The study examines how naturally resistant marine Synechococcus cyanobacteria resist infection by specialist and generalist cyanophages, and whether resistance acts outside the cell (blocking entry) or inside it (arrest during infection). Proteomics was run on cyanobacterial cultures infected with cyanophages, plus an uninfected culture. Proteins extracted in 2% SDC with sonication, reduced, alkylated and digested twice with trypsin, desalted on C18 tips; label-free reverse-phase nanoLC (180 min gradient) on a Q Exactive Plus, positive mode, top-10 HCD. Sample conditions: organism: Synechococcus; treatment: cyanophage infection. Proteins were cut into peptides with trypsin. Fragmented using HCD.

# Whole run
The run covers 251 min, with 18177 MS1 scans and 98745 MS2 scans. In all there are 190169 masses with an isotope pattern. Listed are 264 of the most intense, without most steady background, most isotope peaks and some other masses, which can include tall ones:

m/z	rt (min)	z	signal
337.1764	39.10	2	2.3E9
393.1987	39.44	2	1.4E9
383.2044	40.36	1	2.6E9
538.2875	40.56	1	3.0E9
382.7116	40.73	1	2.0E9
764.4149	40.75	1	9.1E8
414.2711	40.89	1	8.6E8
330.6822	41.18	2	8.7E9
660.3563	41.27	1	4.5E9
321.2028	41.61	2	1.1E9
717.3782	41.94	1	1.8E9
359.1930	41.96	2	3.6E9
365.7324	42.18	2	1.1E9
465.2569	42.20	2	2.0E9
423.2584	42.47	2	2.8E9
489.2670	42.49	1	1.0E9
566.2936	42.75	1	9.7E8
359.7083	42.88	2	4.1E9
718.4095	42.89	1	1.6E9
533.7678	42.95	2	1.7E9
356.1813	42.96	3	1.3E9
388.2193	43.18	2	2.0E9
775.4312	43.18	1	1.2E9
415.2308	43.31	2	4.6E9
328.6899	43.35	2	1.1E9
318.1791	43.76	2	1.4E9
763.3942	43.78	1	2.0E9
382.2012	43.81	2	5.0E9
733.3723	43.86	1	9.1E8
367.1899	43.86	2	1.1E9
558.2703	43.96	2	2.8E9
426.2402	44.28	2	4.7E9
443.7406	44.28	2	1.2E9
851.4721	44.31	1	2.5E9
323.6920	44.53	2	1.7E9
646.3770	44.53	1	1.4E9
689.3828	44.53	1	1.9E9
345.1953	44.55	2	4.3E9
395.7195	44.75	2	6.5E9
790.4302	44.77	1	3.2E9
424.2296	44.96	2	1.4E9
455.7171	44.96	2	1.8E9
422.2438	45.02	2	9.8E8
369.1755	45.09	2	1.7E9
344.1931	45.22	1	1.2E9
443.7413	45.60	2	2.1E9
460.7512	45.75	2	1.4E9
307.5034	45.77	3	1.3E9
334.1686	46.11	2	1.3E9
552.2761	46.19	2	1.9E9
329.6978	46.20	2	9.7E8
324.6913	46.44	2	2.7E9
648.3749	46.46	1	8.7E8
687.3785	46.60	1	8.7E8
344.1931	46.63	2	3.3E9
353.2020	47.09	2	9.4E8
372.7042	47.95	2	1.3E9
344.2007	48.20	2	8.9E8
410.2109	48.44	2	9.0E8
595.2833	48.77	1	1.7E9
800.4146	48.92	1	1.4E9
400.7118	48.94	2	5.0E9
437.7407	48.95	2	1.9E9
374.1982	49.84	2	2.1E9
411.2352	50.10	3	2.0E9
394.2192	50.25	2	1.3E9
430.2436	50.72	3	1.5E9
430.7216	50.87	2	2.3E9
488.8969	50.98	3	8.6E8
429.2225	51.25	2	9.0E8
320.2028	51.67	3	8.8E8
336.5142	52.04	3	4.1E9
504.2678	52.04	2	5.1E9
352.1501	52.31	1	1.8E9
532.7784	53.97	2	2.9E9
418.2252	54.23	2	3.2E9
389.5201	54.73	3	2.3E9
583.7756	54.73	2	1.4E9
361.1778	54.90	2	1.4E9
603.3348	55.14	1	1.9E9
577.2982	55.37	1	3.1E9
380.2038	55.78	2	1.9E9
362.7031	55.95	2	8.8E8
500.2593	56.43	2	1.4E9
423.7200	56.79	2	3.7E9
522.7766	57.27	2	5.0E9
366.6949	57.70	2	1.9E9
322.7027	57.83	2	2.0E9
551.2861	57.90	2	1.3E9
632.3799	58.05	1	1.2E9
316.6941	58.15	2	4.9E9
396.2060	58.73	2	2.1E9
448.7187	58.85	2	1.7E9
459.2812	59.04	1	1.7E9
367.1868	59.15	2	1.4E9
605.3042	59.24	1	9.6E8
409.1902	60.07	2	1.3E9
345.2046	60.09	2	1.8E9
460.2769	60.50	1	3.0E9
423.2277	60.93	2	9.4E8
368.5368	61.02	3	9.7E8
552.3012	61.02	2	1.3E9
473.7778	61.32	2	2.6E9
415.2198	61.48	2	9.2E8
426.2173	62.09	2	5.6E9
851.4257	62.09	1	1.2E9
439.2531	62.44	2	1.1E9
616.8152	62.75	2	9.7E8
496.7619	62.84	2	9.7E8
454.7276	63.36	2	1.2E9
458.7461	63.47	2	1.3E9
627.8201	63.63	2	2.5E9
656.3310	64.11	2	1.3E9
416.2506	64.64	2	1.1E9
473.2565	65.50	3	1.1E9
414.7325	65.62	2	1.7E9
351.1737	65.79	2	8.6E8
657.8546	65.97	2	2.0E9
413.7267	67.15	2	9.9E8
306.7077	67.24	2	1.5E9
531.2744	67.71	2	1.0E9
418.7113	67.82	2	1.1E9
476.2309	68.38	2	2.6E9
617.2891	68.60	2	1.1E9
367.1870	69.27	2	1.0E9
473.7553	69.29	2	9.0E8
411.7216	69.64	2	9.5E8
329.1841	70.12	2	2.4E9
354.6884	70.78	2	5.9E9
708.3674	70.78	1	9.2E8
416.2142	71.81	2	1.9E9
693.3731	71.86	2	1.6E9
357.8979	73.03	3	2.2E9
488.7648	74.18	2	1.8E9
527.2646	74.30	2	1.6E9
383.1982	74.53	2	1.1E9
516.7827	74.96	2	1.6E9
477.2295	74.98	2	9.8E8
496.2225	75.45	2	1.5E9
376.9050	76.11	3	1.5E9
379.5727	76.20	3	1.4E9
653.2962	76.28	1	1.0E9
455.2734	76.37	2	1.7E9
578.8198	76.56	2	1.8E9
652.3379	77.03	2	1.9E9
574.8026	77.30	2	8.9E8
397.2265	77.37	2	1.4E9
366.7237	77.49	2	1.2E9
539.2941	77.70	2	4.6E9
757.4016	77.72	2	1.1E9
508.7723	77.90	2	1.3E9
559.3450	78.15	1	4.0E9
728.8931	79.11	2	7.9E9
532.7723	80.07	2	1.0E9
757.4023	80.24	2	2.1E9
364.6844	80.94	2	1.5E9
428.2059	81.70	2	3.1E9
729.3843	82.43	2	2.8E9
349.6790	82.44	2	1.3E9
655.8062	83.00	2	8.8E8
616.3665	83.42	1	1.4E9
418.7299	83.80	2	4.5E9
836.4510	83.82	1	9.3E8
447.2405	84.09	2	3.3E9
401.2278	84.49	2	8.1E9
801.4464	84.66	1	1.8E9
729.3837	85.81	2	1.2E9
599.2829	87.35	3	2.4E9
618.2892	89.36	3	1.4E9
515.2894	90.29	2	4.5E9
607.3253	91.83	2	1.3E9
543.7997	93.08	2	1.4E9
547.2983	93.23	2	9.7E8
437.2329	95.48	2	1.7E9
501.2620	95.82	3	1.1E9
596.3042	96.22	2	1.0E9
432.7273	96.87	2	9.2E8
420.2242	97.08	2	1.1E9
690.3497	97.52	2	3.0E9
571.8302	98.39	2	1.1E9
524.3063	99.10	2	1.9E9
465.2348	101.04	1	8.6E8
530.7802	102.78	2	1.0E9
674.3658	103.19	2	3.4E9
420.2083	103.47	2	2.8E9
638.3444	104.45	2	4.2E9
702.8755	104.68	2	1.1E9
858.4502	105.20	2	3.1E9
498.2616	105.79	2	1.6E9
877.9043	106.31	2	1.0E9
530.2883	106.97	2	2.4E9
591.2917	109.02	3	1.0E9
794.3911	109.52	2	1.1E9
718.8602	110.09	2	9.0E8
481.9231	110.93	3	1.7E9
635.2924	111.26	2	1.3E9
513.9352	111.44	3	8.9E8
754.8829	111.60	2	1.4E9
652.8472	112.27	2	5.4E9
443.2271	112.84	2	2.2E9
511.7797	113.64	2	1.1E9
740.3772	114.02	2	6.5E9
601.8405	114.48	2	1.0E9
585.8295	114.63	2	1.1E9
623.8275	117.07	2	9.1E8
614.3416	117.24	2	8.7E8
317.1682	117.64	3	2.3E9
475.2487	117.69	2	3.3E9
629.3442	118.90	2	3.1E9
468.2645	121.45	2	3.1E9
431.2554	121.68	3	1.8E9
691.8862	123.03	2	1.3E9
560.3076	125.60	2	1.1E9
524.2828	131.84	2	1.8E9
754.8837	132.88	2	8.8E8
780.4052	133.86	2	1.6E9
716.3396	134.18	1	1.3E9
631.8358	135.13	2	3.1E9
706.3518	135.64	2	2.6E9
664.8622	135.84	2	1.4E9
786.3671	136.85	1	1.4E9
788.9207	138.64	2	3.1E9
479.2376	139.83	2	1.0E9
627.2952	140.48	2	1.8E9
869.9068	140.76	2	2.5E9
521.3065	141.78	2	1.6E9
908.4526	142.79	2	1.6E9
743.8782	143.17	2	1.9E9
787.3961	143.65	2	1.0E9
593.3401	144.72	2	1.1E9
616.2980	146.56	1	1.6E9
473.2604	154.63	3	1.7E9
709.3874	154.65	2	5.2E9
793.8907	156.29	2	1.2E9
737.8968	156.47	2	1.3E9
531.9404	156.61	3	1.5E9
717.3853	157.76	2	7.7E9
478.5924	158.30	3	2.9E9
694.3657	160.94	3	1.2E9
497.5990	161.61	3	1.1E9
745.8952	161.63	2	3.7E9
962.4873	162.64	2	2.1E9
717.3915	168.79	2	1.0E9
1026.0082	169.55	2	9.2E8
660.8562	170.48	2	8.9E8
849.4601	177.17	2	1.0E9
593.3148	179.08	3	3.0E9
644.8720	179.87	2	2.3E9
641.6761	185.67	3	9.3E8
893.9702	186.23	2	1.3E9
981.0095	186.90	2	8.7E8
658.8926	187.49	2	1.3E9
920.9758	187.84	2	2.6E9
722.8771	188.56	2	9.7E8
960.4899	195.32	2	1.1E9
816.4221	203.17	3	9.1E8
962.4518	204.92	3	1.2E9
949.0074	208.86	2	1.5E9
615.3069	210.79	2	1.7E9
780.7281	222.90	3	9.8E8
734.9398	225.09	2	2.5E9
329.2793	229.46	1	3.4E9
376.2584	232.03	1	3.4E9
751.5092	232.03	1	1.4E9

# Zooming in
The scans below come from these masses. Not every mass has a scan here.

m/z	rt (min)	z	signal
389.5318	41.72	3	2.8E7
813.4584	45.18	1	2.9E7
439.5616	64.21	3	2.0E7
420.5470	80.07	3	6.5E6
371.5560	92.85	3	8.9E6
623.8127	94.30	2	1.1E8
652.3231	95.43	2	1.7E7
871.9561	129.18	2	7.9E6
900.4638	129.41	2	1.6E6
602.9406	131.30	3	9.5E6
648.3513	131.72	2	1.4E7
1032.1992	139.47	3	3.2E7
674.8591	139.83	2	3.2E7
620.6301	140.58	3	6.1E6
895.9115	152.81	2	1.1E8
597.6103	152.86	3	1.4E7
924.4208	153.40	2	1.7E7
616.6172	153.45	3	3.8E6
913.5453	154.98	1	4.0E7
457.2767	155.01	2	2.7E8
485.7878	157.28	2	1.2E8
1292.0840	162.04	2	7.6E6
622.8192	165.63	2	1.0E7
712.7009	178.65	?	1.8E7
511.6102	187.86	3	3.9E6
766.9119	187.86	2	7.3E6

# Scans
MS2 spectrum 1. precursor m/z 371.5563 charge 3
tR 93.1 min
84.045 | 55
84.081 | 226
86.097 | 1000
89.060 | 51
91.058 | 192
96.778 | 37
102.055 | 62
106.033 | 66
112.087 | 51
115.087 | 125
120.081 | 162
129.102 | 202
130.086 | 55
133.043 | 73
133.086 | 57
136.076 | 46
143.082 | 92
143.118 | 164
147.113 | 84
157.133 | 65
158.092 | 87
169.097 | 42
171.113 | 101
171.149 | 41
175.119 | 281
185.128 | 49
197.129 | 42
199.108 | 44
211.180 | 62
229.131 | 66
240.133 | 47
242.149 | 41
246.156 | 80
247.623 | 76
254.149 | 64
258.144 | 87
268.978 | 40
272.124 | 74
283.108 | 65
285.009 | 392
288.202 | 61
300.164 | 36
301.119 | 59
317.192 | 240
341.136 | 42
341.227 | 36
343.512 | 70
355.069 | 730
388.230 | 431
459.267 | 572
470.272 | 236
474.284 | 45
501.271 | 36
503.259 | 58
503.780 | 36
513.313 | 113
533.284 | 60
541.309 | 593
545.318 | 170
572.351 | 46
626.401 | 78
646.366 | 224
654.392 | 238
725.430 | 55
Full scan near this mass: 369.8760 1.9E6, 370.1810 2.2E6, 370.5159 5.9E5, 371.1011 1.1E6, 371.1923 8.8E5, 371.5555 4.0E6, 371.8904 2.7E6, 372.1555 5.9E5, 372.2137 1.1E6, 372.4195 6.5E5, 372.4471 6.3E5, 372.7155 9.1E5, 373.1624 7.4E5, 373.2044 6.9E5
Assigned peaks: {"86.097": "imm L/I", "541.309": "b5", "459.267": "y5", "388.230": "y4", "175.119": "y1", "317.192": "y3", "654.392": "b6", "470.272": "b4", "115.087": "internal AA-CO", "513.313": "a5", "143.082": "internal AA", "158.092": "y1-NH3", "246.156": "y2", "626.401": "a6", "229.131": "y2-NH3", "157.133": "internal AL-CO", "102.055": "imm E", "84.045": "imm E-H2O", "725.430": "b7", "112.087": "imm R-NH3", "185.128": "internal AL", "572.351": "y6", "341.227": "b3", "300.164": "y3-NH3"}
Likeliest peptide: RALEALAAAAR, 99%

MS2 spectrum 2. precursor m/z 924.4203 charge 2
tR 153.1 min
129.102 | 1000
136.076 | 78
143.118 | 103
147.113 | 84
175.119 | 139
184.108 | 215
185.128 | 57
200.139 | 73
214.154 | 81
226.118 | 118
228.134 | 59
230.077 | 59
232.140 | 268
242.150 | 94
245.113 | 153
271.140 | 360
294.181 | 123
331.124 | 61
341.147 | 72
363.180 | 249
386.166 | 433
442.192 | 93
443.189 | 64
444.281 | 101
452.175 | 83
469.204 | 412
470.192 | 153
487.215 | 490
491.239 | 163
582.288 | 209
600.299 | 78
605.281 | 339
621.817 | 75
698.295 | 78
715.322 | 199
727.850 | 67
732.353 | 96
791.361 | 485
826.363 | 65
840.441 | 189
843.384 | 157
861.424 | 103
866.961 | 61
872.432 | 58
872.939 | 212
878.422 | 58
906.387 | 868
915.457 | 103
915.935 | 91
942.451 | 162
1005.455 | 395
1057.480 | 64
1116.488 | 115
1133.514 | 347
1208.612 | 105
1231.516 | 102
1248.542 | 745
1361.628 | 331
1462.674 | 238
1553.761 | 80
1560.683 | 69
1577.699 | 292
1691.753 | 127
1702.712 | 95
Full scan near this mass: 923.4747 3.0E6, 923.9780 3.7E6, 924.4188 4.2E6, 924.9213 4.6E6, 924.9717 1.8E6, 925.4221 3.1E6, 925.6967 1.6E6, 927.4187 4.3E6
Assigned peaks: {"129.102": "a1", "906.387": "y7", "1248.542": "y10", "487.215": "b4", "791.361": "y6", "386.166": "b3", "469.204": "b4-H2O", "1005.455": "y8", "271.140": "b2", "1133.514": "y9", "605.281": "y5", "1361.628": "y11", "1577.699": "y13", "232.140": "y2", "363.180": "y3", "1462.674": "y12", "582.288": "b5-H2O", "715.322": "b6", "491.239": "y4", "942.451": "b8", "843.384": "b7", "470.192": "b4-NH3", "175.119": "y1", "1691.753": "y14", "1116.488": "y9-NH3", "1231.516": "y10-NH3", "698.295": "b6-NH3", "600.299": "b5", "200.139": "internal QV-CO", "1560.683": "y13-NH3", "826.363": "b7-NH3", "1057.480": "b9", "331.124": "internal NDT", "228.134": "internal QV", "230.077": "internal ND"}
Likeliest peptide: (cam)-VNDTLDQVDWNQMGR, 85%

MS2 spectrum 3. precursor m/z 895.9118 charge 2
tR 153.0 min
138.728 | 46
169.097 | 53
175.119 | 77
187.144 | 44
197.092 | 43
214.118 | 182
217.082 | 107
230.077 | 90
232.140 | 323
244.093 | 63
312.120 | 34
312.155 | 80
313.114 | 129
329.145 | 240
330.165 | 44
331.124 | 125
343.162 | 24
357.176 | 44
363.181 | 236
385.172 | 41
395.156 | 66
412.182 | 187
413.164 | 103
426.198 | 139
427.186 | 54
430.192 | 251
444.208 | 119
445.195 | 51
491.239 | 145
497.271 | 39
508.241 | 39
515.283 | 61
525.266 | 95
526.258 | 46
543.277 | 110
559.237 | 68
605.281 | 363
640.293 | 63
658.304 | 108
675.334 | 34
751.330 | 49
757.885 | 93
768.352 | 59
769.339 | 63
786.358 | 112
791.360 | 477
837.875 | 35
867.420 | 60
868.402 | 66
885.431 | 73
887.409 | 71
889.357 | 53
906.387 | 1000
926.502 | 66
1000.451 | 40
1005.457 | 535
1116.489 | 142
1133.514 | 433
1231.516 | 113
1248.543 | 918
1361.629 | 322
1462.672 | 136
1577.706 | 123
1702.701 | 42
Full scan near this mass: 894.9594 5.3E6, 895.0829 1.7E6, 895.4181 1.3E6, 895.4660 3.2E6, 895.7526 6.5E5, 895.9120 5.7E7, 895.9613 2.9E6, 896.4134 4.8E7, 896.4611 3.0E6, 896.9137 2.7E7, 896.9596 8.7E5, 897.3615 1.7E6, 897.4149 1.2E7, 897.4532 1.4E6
Compared with scan 2, the neutral mass is about 57.02 Da lighter. Recurring here: scan 2's y6, y7, y8, y9, y10, y11, y12 and y13. Moved by the same mass: scan 2's b2 to 214.118, b3 to 329.145, b4 to 430.192, b5 to 543.277, b6 to 658.304.
Assigned peaks: {"906.387": "y7", "1248.543": "y10", "1005.457": "y8", "791.360": "y6", "1133.514": "y9", "605.281": "y5", "232.140": "y2", "1361.629": "y11", "430.192": "b4", "329.145": "b3", "363.181": "y3", "412.182": "b4-H2O", "214.118": "b2", "491.239": "y4", "1116.489": "y9-NH3", "1462.672": "y12", "313.114": "internal NDT-H2O", "331.124": "internal NDT", "1577.706": "y13", "444.208": "internal NDTL", "1231.516": "y10-NH3", "786.358": "b7", "543.277": "b5", "658.304": "b6", "217.082": "internal DT", "413.164": "b4-NH3", "525.266": "b5-H2O", "230.077": "internal ND", "312.155": "internal DTL-H2O", "175.119": "y1", "885.431": "b8", "868.402": "b8-NH3", "640.293": "b6-H2O", "769.339": "b7-NH3", "244.093": "internal DQ", "515.283": "a5", "867.420": "b8-H2O", "768.352": "b7-H2O", "889.357": "y7-NH3", "445.195": "internal DTLD", "357.176": "internal LDQ", "330.165": "internal DTL", "197.092": "b2-NH3", "1000.451": "b9", "312.120": "b3-NH3", "343.162": "internal DQV"}
Likeliest peptide: VNDTLDQVDWNQMGR, 99%

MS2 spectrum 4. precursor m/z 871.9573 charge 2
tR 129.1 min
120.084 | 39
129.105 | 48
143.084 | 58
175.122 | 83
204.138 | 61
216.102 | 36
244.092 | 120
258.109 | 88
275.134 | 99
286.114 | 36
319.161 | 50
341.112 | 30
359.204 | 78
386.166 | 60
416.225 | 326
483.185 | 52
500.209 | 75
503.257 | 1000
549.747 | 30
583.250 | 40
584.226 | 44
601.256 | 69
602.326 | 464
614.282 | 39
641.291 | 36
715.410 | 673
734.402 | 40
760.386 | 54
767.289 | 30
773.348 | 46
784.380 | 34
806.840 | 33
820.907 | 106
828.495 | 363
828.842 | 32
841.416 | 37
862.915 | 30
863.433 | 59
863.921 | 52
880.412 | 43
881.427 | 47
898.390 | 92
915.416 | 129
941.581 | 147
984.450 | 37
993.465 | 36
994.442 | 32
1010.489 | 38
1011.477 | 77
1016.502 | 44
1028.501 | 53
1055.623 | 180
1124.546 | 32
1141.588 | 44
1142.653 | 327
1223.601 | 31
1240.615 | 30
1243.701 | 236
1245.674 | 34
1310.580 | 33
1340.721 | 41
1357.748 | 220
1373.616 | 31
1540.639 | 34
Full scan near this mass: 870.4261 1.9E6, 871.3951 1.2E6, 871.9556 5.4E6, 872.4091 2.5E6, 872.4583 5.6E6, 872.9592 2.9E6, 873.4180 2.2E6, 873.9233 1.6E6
Assigned peaks: {"503.257": "y5", "715.410": "y7", "602.326": "y6", "828.495": "y8", "1142.653": "y11", "416.225": "y4", "1243.701": "y12", "1357.748": "y13", "1055.623": "y10", "941.581": "y9", "915.416": "b9", "244.092": "internal DQ", "898.390": "b9-NH3", "258.109": "b3", "359.204": "y3", "1011.477": "b10-NH3", "500.209": "b5", "601.256": "b6", "386.166": "b4", "863.433": "precursor-NH3^2", "1028.501": "b10", "483.185": "b5-NH3", "584.226": "b6-NH3", "1141.588": "b11", "1340.721": "y13-NH3", "583.250": "b6-H2O", "734.402": "y14-H2O^2", "1010.489": "b10-H2O"}
Likeliest peptide: AADQNTSNLILVSGPSR, 99%

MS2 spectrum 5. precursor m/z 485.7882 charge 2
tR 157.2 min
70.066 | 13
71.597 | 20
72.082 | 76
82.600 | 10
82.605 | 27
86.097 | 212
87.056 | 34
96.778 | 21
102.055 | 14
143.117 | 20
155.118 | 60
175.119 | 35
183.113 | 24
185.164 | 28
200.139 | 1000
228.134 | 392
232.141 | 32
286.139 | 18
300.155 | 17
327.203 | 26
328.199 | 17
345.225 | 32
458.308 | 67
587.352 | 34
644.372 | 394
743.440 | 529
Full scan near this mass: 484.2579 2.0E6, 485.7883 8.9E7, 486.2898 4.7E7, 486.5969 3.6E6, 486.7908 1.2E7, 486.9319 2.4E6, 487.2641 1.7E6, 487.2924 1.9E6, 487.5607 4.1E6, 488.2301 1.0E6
Assigned peaks: {"200.139": "a2", "743.440": "y7", "644.372": "y6", "228.134": "b2", "86.097": "imm L/I", "72.082": "imm V", "458.308": "y4", "175.119": "y1", "587.352": "y5", "87.056": "a1", "232.141": "y2", "345.225": "y3", "327.203": "b3", "286.139": "internal VGE", "328.199": "y3-NH3", "300.155": "internal GEI", "102.055": "imm E"}
Likeliest peptide: (cam)-GLVGEILGR, 70%

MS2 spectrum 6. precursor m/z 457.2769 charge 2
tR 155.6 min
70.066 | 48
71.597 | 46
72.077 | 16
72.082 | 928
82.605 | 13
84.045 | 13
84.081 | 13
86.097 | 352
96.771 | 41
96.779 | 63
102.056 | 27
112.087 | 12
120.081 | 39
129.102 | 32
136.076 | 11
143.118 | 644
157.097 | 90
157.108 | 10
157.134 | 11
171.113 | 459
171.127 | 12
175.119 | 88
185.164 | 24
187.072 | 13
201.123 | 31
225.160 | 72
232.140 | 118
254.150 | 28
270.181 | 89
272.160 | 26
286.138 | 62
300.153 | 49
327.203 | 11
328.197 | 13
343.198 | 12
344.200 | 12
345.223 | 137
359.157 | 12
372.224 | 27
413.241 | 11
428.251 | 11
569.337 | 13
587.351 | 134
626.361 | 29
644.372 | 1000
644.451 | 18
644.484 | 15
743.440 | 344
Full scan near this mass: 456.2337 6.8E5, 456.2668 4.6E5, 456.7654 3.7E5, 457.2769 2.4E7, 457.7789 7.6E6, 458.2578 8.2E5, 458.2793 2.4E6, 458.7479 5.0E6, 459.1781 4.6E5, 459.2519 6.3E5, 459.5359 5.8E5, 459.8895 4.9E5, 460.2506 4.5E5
Assigned peaks: {"644.372": "y6", "72.082": "imm V", "143.118": "a2", "171.113": "b2", "86.097": "imm L/I", "743.440": "y7", "345.223": "y3", "587.351": "y5", "232.140": "y2", "157.097": "internal VG", "270.181": "b3", "175.119": "y1", "286.138": "internal VGE", "300.153": "internal GEI", "129.102": "internal VG-CO", "626.361": "y6-H2O", "372.224": "y7^2", "102.056": "imm E", "84.045": "imm E-H2O", "187.072": "internal GE", "328.197": "y3-NH3", "112.087": "imm R-NH3", "327.203": "b4", "413.241": "internal GEIL", "157.108": "y1-H2O"}
Likeliest peptide: GLVGEILGR, 98%

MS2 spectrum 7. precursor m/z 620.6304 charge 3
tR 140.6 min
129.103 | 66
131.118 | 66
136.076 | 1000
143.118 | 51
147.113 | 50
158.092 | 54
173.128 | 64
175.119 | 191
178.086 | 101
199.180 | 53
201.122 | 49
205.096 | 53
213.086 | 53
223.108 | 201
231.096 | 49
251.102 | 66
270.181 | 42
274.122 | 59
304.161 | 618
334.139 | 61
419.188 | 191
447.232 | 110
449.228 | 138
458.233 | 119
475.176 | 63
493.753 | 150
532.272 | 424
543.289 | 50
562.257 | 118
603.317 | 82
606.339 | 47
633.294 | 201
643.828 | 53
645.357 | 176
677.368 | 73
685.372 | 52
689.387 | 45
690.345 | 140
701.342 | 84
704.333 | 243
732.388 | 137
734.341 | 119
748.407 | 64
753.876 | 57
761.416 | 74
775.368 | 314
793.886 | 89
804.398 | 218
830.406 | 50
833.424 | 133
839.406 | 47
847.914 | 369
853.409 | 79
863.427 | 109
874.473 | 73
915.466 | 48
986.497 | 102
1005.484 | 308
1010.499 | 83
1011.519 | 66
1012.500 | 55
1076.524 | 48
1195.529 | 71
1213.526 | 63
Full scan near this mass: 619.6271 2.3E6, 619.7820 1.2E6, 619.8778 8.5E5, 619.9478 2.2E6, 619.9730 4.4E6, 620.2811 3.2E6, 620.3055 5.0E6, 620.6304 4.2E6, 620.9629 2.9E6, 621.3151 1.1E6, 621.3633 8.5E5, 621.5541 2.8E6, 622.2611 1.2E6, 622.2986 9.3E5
Assigned peaks: {"175.119": "y1", "793.886": "y15^2", "701.342": "y13^2", "761.416": "y7", "274.122": "b2", "158.092": "y1-NH3", "643.828": "y12^2"}
Likeliest peptide: LC(cam)NAN(deam)GMSHLSTGDLLR, 70%

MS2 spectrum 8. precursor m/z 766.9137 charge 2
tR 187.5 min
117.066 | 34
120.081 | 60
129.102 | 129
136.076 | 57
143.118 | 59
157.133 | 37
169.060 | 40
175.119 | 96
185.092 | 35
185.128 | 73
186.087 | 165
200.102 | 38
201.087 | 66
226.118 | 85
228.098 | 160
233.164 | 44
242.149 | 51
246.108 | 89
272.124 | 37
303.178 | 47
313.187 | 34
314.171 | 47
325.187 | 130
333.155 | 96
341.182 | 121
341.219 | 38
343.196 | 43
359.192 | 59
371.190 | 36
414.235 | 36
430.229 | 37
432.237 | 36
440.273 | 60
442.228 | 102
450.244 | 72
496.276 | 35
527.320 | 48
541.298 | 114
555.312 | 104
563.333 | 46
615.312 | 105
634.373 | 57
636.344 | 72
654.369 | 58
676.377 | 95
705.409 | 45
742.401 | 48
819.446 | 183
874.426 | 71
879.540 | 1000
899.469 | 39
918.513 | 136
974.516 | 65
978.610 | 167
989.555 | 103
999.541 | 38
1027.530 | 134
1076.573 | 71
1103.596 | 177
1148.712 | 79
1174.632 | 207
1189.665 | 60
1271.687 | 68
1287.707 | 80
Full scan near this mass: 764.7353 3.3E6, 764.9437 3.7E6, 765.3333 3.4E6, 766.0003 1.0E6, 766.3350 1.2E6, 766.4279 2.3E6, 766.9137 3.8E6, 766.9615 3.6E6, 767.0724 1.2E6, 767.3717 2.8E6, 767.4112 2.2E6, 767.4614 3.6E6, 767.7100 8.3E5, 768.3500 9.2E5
Assigned peaks: {"1174.632": "y11", "819.446": "y7", "1103.596": "y10", "228.098": "b2-H2O", "918.513": "y8", "341.182": "b3-H2O", "615.312": "b6", "989.555": "y9", "175.119": "y1", "246.108": "b2", "1287.707": "y12", "450.244": "y3", "120.081": "imm F", "359.192": "b3", "634.373": "y5", "303.178": "y2", "563.333": "y4", "705.409": "y6", "899.469": "b9", "430.229": "b4", "432.237": "y3-H2O", "117.066": "a1"}
Likeliest peptide: (cam)-STLANAVNAALFQR, 70%

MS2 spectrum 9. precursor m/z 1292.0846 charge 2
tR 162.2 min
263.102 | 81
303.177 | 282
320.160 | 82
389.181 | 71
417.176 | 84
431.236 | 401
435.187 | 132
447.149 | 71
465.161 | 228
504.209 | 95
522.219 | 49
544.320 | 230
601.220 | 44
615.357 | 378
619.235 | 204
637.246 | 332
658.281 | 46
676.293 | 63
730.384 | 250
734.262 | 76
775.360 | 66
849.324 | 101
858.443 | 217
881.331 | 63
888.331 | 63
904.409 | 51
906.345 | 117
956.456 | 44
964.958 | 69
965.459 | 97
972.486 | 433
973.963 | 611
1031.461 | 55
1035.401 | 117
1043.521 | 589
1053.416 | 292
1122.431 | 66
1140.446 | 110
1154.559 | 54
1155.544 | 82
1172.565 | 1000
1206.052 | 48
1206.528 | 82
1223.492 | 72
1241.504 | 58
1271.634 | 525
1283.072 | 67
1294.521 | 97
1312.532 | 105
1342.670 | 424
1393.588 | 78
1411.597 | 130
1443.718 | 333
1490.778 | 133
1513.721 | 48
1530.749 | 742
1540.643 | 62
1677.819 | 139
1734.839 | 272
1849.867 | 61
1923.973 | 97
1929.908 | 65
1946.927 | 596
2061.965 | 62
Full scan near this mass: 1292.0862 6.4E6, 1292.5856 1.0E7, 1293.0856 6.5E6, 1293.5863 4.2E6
Assigned peaks: {"1172.565": "y10", "1530.749": "y14", "973.963": "y18^2", "1946.927": "y18", "1043.521": "y9", "1271.634": "y11", "972.486": "y8", "1342.670": "y12", "431.236": "y3", "615.357": "y5", "1443.718": "y13", "637.246": "b6", "1053.416": "b10", "303.177": "y2", "1734.839": "y16", "730.384": "y6", "544.320": "y4", "465.161": "internal FDSD", "858.443": "y7", "619.235": "b6-H2O", "1677.819": "y15", "435.187": "b4", "1411.597": "b14", "906.345": "b9", "1035.401": "b10-H2O", "1140.446": "b11", "1312.532": "b13", "849.324": "b8", "1294.521": "b13-H2O", "965.459": "y18-H2O^2 iso1", "504.209": "b5-H2O", "417.176": "b4-H2O", "1155.544": "y10-NH3", "320.160": "b3", "263.102": "internal FD", "1393.588": "b14-H2O", "1223.492": "b12-H2O", "964.958": "y18-H2O^2", "1283.072": "precursor-H2O^2", "1122.431": "b11-H2O", "1929.908": "y18-NH3", "888.331": "b9-H2O", "1540.643": "b15", "1849.867": "y17", "1241.504": "b12", "1154.559": "y10-H2O", "522.219": "b5", "1513.721": "y14-NH3"}
Likeliest peptide: TAFDSDPDGFSTAVEANQDALQQR, 99%

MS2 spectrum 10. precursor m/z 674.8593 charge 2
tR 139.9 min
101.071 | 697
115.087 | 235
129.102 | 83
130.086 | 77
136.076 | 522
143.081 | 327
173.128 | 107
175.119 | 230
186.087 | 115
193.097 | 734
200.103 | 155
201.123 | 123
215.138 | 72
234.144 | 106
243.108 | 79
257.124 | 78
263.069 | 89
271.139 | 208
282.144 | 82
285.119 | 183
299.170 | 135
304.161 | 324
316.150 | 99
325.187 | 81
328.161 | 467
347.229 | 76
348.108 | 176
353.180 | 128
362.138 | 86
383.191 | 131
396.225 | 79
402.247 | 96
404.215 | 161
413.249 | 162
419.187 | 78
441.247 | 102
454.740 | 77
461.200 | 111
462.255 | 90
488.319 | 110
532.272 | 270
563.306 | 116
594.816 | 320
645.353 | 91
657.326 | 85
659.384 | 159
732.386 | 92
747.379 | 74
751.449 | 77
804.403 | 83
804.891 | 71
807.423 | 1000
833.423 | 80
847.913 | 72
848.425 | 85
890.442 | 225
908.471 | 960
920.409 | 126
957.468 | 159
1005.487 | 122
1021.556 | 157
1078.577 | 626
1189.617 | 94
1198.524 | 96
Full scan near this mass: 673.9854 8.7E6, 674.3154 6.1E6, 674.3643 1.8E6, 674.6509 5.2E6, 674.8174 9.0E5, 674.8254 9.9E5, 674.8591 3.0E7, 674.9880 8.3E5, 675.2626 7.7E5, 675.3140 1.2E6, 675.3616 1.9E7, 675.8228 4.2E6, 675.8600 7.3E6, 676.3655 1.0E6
Assigned peaks: {"807.423": "y7", "908.471": "y8", "101.071": "imm Q", "1078.577": "y10", "328.161": "b4", "143.081": "b2", "594.816": "y11-H2O^2", "115.087": "a2", "271.139": "b3", "413.249": "a5", "404.215": "y7^2", "1021.556": "y9", "200.103": "internal AQ", "299.170": "internal QGI", "201.123": "internal LS", "563.306": "y5", "186.087": "internal QG", "461.200": "internal PFTD", "173.128": "internal LS-CO", "234.144": "y2", "441.247": "b5", "316.150": "internal DLS", "1189.617": "y11-NH3", "462.255": "y4", "129.102": "y1-H2O", "257.124": "internal AQG", "130.086": "y1-NH3", "454.740": "y8^2", "347.229": "y3", "215.138": "internal IT"}
Likeliest peptide: AAQGITPFTDLSK, 99%

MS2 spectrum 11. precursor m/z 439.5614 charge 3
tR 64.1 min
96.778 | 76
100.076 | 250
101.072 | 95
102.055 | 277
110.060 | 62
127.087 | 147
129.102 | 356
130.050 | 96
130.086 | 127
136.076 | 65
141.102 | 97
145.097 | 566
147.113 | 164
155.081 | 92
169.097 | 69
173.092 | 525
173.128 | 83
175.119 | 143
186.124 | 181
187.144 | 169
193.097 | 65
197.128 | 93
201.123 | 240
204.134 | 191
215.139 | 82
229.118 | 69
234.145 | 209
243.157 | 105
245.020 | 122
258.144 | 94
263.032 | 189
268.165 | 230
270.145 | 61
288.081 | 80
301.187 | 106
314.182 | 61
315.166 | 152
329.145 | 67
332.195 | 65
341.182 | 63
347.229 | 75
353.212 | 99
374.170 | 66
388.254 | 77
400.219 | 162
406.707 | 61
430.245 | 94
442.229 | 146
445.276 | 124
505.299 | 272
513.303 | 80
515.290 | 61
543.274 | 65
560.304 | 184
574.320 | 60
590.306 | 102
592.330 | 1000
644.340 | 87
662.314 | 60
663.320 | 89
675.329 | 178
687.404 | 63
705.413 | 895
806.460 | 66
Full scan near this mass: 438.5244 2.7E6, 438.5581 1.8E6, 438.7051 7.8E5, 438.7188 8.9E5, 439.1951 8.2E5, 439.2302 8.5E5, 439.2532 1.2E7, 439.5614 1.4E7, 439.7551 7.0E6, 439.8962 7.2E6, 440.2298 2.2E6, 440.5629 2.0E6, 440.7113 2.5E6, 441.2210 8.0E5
Assigned peaks: {"129.102": "a1", "102.055": "imm E", "268.165": "b2-NH3", "560.304": "y5", "675.329": "y6", "147.113": "y1", "400.219": "b3", "130.086": "y1-NH3", "101.072": "imm Q", "258.144": "y2-NH3", "513.303": "b4", "388.254": "y3", "543.274": "y5-NH3"}
Likeliest peptide: (cam)-VKDLEDGDLQK, 25%; or VK(cam)DLEDGDLQK, 10%

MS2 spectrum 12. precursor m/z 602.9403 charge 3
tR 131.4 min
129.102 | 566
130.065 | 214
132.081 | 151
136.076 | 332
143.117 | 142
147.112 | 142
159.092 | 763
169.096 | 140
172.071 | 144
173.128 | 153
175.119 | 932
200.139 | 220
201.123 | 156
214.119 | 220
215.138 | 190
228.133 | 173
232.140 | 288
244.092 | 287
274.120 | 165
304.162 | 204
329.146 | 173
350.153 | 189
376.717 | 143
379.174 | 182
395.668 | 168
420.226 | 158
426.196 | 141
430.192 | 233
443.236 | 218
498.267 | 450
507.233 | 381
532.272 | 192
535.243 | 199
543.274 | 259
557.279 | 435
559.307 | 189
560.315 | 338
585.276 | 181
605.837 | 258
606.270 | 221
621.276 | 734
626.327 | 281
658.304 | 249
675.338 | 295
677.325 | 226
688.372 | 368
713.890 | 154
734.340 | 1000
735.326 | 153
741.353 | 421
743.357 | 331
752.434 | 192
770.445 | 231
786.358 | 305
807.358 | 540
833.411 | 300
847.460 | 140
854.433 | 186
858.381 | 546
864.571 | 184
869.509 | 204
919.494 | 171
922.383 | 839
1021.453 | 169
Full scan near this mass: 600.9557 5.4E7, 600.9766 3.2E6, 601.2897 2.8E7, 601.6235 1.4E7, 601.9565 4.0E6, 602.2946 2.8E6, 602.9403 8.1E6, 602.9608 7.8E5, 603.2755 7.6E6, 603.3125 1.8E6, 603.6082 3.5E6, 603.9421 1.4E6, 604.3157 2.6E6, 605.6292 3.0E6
Against scan 3, this peptide measures about 15.99 Da heavier. The peaks in common include scan 3's b2, b3, b4, b5, b6, b7, y1 and y2. Moved by the same mass: scan 3's y3 to 379.174, y4 to 507.233, y5 to 621.276, y6 to 807.358, y7 to 922.383.
Assigned peaks: {"175.119": "y1", "922.383": "y7", "159.092": "imm W", "621.276": "y5", "858.381": "y7-CH4SO", "807.358": "y6", "557.279": "y5-CH4SO", "507.233": "y4", "743.357": "y6-CH4SO", "786.358": "b7", "232.140": "y2", "543.274": "b5", "658.304": "b6", "430.192": "b4", "214.119": "b2", "443.236": "y4-CH4SO", "379.174": "y3", "329.146": "b3", "1021.453": "y8", "395.668": "y6-NH3^2"}
Likeliest peptide: VNDTLDQVDWNQM(ox)GR, 99%

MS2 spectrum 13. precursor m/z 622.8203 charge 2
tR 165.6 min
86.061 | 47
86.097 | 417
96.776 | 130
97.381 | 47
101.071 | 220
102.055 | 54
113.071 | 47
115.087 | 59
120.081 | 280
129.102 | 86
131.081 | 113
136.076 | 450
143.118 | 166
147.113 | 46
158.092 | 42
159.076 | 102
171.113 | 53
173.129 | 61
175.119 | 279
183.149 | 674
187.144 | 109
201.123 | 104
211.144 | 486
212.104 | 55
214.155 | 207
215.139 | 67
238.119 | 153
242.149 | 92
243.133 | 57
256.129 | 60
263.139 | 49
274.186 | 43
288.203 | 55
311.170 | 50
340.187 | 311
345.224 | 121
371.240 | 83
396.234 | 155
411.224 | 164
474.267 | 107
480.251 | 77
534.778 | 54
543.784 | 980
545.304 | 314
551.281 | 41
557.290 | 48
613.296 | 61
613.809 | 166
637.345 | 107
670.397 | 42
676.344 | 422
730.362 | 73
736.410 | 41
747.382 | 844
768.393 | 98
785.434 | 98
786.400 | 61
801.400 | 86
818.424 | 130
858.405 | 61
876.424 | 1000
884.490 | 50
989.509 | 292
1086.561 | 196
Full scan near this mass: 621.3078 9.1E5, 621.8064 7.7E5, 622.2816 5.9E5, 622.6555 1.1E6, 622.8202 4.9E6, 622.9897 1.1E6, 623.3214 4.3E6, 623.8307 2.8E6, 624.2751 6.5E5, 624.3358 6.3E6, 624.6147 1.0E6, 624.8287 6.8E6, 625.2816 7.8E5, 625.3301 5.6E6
Assigned peaks: {"876.424": "y8", "543.784": "y10^2", "747.382": "y7", "183.149": "internal PL-CO", "211.144": "internal PL", "676.344": "y6", "86.097": "imm L/I", "545.304": "y5", "340.187": "internal PLE", "989.509": "y9", "175.119": "y1", "1086.561": "y10", "613.809": "precursor-H2O^2", "143.118": "internal AV-CO", "411.224": "internal PLEA", "238.119": "b3-H2O", "345.224": "y3", "131.081": "a2", "474.267": "y4", "159.076": "b2", "730.362": "y7-NH3", "215.139": "internal LE-CO", "256.129": "b3", "243.133": "internal LE", "534.778": "y10-H2O^2", "102.055": "imm E", "171.113": "internal AV", "274.186": "y2", "158.092": "y1-NH3", "551.281": "b6-H2O"}
Likeliest peptide: GTPLEAMAEAVR, 99%

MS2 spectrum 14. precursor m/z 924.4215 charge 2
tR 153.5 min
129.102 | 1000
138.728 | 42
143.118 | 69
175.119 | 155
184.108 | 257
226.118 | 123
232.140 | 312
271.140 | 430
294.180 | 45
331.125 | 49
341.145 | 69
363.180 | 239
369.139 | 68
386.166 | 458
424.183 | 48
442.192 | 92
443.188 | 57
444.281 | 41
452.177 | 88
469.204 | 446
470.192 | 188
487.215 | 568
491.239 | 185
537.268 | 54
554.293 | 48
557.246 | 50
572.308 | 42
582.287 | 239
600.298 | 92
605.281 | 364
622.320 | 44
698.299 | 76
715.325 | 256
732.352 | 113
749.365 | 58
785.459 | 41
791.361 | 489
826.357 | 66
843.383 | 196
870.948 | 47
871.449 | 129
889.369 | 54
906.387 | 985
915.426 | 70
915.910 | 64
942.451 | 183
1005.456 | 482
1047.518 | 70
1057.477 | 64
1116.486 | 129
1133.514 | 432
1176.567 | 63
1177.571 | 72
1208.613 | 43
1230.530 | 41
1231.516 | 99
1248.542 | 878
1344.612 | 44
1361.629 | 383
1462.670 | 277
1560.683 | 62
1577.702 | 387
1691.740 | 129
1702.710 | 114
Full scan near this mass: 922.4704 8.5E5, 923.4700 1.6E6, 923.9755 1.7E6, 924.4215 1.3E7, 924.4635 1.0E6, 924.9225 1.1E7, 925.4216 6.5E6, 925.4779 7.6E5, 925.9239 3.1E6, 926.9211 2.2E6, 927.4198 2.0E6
The same precursor as scan 2 and at about the same time. The peaks in common include scan 2's y7, y8, y9, y10, y11, y12, y13 and y14.
Assigned peaks: {"129.102": "a1", "906.387": "y7", "1248.542": "y10", "487.215": "b4", "791.361": "y6", "1005.456": "y8", "386.166": "b3", "469.204": "b4-H2O", "1133.514": "y9", "271.140": "b2", "1577.702": "y13", "1361.629": "y11", "605.281": "y5", "232.140": "y2", "1462.670": "y12", "715.325": "b6", "363.180": "y3", "582.287": "b5-H2O", "843.383": "b7", "470.192": "b4-NH3", "491.239": "y4", "942.451": "b8", "175.119": "y1", "1691.740": "y14", "1116.486": "y9-NH3", "1231.516": "y10-NH3", "600.298": "b5", "698.299": "b6-NH3", "369.139": "b3-NH3", "826.357": "b7-NH3", "915.910": "precursor-NH3^2", "1057.477": "b9", "1560.683": "y13-NH3", "889.369": "y7-NH3", "331.125": "internal NDT", "1230.530": "y10-H2O"}
Likeliest peptide: (cam)-VNDTLDQVDWNQMGR, 70%

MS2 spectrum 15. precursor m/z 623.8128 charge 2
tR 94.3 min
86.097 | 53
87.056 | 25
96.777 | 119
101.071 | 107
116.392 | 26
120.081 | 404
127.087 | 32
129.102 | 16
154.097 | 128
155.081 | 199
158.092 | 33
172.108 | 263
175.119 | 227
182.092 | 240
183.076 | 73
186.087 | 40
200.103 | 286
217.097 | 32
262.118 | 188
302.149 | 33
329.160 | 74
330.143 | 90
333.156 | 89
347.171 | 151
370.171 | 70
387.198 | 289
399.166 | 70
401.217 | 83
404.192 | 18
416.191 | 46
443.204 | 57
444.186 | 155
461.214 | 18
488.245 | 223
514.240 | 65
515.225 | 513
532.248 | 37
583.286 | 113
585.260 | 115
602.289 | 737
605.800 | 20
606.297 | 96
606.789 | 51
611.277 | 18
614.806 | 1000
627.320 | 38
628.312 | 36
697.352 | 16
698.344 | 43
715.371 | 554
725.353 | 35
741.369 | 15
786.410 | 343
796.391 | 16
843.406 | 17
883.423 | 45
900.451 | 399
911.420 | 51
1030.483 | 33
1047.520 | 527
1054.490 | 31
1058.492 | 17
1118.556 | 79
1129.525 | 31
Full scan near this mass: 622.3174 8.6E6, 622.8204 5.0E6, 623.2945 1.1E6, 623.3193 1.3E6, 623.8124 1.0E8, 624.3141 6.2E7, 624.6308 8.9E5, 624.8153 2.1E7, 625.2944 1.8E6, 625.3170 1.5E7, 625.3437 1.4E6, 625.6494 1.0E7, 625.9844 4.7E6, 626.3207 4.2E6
Assigned peaks: {"614.806": "precursor-H2O^2", "602.289": "y5", "715.371": "y6", "1047.520": "y9", "515.225": "b5-NH3", "120.081": "imm F", "900.451": "y8", "786.410": "y7", "387.198": "y3", "200.103": "b2", "172.108": "a2", "182.092": "b2-H2O", "175.119": "y1", "488.245": "y4", "262.118": "internal FN", "444.186": "b4-NH3", "347.171": "b3", "585.260": "y5-NH3", "101.071": "a1", "330.143": "b3-NH3", "333.156": "internal AFN", "1118.556": "y10", "329.160": "b3-H2O", "183.076": "b2-NH3", "370.171": "y3-NH3", "514.240": "b5-H2O", "443.204": "b4-H2O", "86.097": "imm L/I", "883.423": "y8-NH3", "698.344": "y6-NH3", "186.087": "internal NA", "627.320": "b6-H2O", "532.248": "b5", "628.312": "b6-NH3", "158.092": "y1-NH3", "1054.490": "b10-H2O", "87.056": "imm N", "404.192": "internal AFNA", "461.214": "b4", "843.406": "b8-NH3", "741.369": "b7-H2O"}
Likeliest peptide: QAFNAINTPDR, 99%

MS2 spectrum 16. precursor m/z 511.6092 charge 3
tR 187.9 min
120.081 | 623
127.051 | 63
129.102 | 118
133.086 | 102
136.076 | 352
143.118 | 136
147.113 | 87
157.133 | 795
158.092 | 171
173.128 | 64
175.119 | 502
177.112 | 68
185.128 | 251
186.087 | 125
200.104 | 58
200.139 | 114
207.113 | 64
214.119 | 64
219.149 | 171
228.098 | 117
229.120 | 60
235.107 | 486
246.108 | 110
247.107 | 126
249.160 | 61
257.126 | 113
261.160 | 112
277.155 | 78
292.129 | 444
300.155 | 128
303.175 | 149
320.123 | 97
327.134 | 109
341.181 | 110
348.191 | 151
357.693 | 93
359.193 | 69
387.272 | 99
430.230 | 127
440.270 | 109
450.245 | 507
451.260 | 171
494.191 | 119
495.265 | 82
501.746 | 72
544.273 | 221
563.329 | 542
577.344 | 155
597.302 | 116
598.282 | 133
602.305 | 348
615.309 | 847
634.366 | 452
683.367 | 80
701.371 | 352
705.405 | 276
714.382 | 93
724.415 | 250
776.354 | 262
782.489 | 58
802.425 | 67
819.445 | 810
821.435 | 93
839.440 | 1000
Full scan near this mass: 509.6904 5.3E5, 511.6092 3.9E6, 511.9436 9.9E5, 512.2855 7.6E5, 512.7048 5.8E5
Assigned peaks: {"615.309": "b6", "819.445": "y7", "157.133": "internal LA-CO", "120.081": "imm F", "563.329": "y4", "450.245": "y3", "175.119": "y1", "634.366": "y5", "705.405": "y6", "185.128": "internal LA", "544.273": "b5", "158.092": "y1-NH3", "303.175": "y2", "598.282": "b6-NH3", "430.230": "b4", "186.087": "internal AN", "228.098": "b2-H2O", "597.302": "b6-H2O", "257.126": "internal ANA", "261.160": "internal LF", "341.181": "b3-H2O", "246.108": "b2", "714.382": "b7", "359.193": "b3", "802.425": "y7-NH3", "214.119": "internal VN"}
Likeliest peptide: (cam)-STLANAVNAALFQR, 65%

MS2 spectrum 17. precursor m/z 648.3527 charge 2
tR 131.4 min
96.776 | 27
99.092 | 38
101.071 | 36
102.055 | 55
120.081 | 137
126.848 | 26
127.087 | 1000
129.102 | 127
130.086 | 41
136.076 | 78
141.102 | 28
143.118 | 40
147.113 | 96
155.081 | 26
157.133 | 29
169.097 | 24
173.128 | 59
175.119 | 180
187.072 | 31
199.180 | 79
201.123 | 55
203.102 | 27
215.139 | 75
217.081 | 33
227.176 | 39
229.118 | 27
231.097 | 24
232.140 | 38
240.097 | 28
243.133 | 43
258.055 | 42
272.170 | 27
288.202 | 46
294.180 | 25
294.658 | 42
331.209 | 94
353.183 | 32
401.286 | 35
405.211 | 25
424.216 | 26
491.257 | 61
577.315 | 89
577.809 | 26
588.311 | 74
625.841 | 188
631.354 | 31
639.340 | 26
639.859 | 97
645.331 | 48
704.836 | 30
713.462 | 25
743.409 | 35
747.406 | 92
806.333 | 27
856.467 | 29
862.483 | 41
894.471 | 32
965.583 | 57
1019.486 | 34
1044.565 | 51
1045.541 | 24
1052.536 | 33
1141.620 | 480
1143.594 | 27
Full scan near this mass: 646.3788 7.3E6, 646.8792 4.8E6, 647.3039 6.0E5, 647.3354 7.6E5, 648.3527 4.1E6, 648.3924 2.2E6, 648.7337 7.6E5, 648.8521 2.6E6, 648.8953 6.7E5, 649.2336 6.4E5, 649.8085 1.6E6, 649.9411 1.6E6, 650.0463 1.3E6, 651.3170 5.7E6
Assigned peaks: {"127.087": "a1", "1141.620": "y10", "175.119": "y1", "199.180": "internal LL-CO", "102.055": "imm E", "1044.565": "y9", "288.202": "y2", "227.176": "internal LL", "101.071": "imm Q", "401.286": "y3", "217.081": "internal SE", "187.072": "internal DA", "155.081": "b1", "639.340": "precursor-H2O^2", "713.462": "y6"}
Likeliest peptide: (cam)-PPSEDAQLLLR, 90%

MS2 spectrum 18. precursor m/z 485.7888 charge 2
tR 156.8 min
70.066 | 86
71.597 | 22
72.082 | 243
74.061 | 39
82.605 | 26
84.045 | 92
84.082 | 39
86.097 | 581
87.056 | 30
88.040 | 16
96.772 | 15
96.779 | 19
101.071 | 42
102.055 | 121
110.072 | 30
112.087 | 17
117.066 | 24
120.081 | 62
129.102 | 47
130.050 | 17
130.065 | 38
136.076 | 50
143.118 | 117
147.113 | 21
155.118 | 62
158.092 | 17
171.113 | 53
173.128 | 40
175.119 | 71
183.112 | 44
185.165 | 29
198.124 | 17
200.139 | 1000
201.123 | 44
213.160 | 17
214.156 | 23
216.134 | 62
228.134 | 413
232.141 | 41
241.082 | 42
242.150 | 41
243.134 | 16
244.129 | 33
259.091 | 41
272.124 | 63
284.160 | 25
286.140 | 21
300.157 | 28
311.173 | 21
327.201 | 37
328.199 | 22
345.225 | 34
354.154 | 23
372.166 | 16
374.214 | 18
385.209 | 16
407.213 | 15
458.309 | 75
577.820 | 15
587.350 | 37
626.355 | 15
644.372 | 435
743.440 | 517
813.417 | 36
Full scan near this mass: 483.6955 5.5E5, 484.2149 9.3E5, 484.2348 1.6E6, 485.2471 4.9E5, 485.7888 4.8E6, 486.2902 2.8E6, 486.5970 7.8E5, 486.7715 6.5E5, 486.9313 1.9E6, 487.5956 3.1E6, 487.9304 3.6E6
Compared with scan 6, this peptide measures about 57.02 Da heavier. Shared peaks include that scan's y1, y2, y3, y5, y6 and y7. Moved by the same mass: scan 6's b2 to 228.134, b3 to 327.201.
Assigned peaks: {"200.139": "a2", "86.097": "imm L/I", "743.440": "y7", "644.372": "y6", "228.134": "b2", "72.082": "imm V", "102.055": "imm E", "143.118": "internal LG-CO", "84.045": "imm E-H2O", "458.309": "y4", "175.119": "y1", "171.113": "internal LG", "232.141": "y2", "327.201": "b3", "587.350": "y5", "345.225": "y3", "87.056": "a1", "185.165": "internal LV-CO", "300.157": "internal GEI", "328.199": "y3-NH3", "286.140": "internal VGE", "112.087": "imm R-NH3", "158.092": "y1-NH3", "213.160": "internal LV", "243.134": "internal EI", "626.355": "b6"}
Likeliest peptide: (cam)-GLVGEILGR, 65%

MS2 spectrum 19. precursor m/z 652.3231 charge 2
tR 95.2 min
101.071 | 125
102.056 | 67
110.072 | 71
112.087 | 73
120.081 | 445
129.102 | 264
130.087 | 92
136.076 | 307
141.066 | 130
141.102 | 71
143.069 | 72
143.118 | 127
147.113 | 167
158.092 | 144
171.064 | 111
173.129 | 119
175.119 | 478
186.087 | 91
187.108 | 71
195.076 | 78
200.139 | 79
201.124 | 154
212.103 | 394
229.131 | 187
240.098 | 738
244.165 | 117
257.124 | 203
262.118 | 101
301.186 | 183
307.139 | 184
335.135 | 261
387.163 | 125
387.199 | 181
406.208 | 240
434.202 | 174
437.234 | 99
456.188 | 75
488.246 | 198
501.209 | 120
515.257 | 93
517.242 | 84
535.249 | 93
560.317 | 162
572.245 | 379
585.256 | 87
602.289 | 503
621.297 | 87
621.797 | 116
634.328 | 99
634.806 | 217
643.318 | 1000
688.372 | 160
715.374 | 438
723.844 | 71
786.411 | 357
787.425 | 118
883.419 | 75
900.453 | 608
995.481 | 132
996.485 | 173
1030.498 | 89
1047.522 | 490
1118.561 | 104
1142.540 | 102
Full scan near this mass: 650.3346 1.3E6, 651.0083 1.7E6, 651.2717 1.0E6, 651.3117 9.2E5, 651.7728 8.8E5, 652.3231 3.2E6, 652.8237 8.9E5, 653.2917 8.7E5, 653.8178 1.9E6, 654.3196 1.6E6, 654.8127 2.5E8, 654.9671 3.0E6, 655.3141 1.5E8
Relative to scan 15, the neutral mass is about 57.02 Da heavier. Shared peaks include scan 15's y3, y4, y5, y6, y7, y8, y9 and y10. Shifted by that mass: scan 15's b2 to 257.124.
Assigned peaks: {"643.318": "precursor-H2O^2", "240.098": "b2-NH3", "900.453": "y8", "602.289": "y5", "1047.522": "y9", "175.119": "y1", "120.081": "imm F", "715.374": "y6", "572.245": "b5-NH3", "786.411": "y7", "257.124": "b2", "488.246": "y4", "229.131": "a2", "387.199": "y3", "996.485": "b9-H2O", "158.092": "a1", "387.163": "b3-NH3", "101.071": "imm Q", "501.209": "b4-NH3", "1118.561": "y10", "262.118": "internal FN", "515.257": "y9-H2O^2", "186.087": "b1", "1030.498": "y9-NH3", "883.419": "y8-NH3", "112.087": "imm R-NH3"}
Likeliest peptide: (cam)-QAFNAINTPDR, 70%

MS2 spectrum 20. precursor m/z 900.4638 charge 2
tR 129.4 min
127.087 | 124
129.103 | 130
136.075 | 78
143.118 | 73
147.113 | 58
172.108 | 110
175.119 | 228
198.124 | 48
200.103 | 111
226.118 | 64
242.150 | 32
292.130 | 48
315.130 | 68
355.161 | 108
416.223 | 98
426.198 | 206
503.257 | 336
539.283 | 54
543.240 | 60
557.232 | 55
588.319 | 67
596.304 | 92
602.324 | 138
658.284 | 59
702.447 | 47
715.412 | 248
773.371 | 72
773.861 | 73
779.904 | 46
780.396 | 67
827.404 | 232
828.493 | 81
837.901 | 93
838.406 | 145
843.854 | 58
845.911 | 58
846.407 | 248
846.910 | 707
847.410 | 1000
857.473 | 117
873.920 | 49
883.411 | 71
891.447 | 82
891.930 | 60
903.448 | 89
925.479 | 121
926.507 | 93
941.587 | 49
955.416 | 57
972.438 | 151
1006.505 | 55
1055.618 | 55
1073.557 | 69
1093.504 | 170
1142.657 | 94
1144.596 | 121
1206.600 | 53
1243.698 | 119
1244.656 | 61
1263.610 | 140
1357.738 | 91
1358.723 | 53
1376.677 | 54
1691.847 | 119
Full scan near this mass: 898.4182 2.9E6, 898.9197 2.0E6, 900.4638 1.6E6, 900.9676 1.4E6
Relative to scan 4, this peptide measures about 57.01 Da heavier. Recurring here: scan 4's y6, y7, y8, y9, y10, y11, y12 and y13. Moved by the same mass: that scan's b3 to 315.130, b5 to 557.232, b6 to 658.284, b9 to 972.438.
Assigned peaks: {"503.257": "y5", "715.412": "y7", "175.119": "y1", "972.438": "b9", "602.324": "y6", "1243.698": "y12", "200.103": "b2", "172.108": "a2", "416.223": "y4", "1142.657": "y11", "1357.738": "y13", "891.447": "precursor-H2O^2", "828.493": "y8", "315.130": "b3", "658.284": "b6", "955.416": "b9-NH3", "557.232": "b5", "1055.618": "y10", "941.587": "y9"}
Likeliest peptide: (cam)-AADQNTSNLILVSGPSR, 70%

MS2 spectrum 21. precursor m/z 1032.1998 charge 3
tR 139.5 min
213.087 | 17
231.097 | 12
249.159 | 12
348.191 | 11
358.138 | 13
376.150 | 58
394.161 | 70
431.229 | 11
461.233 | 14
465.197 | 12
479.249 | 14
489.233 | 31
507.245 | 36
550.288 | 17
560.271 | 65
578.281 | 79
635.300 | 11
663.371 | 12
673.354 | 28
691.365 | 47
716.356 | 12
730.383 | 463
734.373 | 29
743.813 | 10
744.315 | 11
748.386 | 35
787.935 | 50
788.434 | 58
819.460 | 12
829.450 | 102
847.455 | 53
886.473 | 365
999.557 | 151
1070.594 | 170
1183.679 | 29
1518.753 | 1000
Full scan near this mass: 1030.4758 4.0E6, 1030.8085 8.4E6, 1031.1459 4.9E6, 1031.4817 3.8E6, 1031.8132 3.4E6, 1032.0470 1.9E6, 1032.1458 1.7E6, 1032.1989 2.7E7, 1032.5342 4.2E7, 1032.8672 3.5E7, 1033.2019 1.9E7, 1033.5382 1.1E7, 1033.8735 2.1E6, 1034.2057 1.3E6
Assigned peaks: -
Likeliest peptide: unidentified

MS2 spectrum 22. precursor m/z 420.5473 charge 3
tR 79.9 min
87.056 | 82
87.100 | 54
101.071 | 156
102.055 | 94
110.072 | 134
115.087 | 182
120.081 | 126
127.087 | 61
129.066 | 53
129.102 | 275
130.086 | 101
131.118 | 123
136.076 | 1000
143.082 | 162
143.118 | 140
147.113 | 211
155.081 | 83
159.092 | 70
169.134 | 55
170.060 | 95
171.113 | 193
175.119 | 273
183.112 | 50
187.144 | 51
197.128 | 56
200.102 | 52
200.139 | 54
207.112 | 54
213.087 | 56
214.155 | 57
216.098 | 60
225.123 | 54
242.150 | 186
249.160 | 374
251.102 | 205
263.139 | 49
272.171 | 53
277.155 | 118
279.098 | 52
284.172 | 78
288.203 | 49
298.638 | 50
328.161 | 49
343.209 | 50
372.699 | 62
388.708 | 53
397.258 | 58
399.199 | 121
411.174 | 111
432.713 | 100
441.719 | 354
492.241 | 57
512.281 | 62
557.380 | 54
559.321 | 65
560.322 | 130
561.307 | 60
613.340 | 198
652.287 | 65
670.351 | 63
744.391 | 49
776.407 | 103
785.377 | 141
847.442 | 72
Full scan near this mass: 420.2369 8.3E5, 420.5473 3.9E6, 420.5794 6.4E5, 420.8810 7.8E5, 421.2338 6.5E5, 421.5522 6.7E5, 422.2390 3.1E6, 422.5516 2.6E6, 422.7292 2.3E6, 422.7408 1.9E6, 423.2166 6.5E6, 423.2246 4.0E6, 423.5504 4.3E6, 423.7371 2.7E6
Assigned peaks: {"136.076": "imm Y", "249.160": "a2", "441.719": "y8^2", "129.102": "y1-H2O", "147.113": "y1", "785.377": "y7", "110.072": "imm H", "277.155": "b2", "130.086": "y1-NH3", "432.713": "y8-H2O^2", "284.172": "y2", "670.351": "y6", "512.281": "y4", "397.258": "y3", "492.241": "y9^2", "213.087": "internal PN(deam)"}
Likeliest peptide: YLTPN(deam)GTDIHK, 99%

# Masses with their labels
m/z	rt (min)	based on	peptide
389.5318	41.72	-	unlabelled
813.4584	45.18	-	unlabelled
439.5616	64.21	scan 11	(cam)-VKDLEDGDLQK (only a guess)
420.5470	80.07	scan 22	YLTPN(deam)GTDIHK
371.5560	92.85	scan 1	RALEALAAAAR
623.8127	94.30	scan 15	QAFNAINTPDR
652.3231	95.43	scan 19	(cam)-QAFNAINTPDR (uncertain)
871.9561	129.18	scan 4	AADQNTSNLILVSGPSR
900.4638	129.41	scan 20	(cam)-AADQNTSNLILVSGPSR (uncertain)
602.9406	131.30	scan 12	VNDTLDQVDWNQM(ox)GR
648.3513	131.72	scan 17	(cam)-PPSEDAQLLLR
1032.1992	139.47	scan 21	unlabelled
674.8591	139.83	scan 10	AAQGITPFTDLSK
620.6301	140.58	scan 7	LC(cam)NAN(deam)GMSHLSTGDLLR (uncertain)
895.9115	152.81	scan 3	VNDTLDQVDWNQMGR
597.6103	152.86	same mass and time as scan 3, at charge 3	VNDTLDQVDWNQMGR
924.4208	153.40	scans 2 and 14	(cam)-VNDTLDQVDWNQMGR
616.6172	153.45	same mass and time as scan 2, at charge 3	(cam)-VNDTLDQVDWNQMGR
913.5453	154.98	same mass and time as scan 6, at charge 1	GLVGEILGR
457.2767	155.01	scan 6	GLVGEILGR
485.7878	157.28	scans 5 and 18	(cam)-GLVGEILGR (uncertain)
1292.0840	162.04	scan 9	TAFDSDPDGFSTAVEANQDALQQR
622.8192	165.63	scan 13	GTPLEAMAEAVR
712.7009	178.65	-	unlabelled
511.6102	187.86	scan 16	(cam)-STLANAVNAALFQR (uncertain)
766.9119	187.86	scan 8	(cam)-STLANAVNAALFQR (uncertain)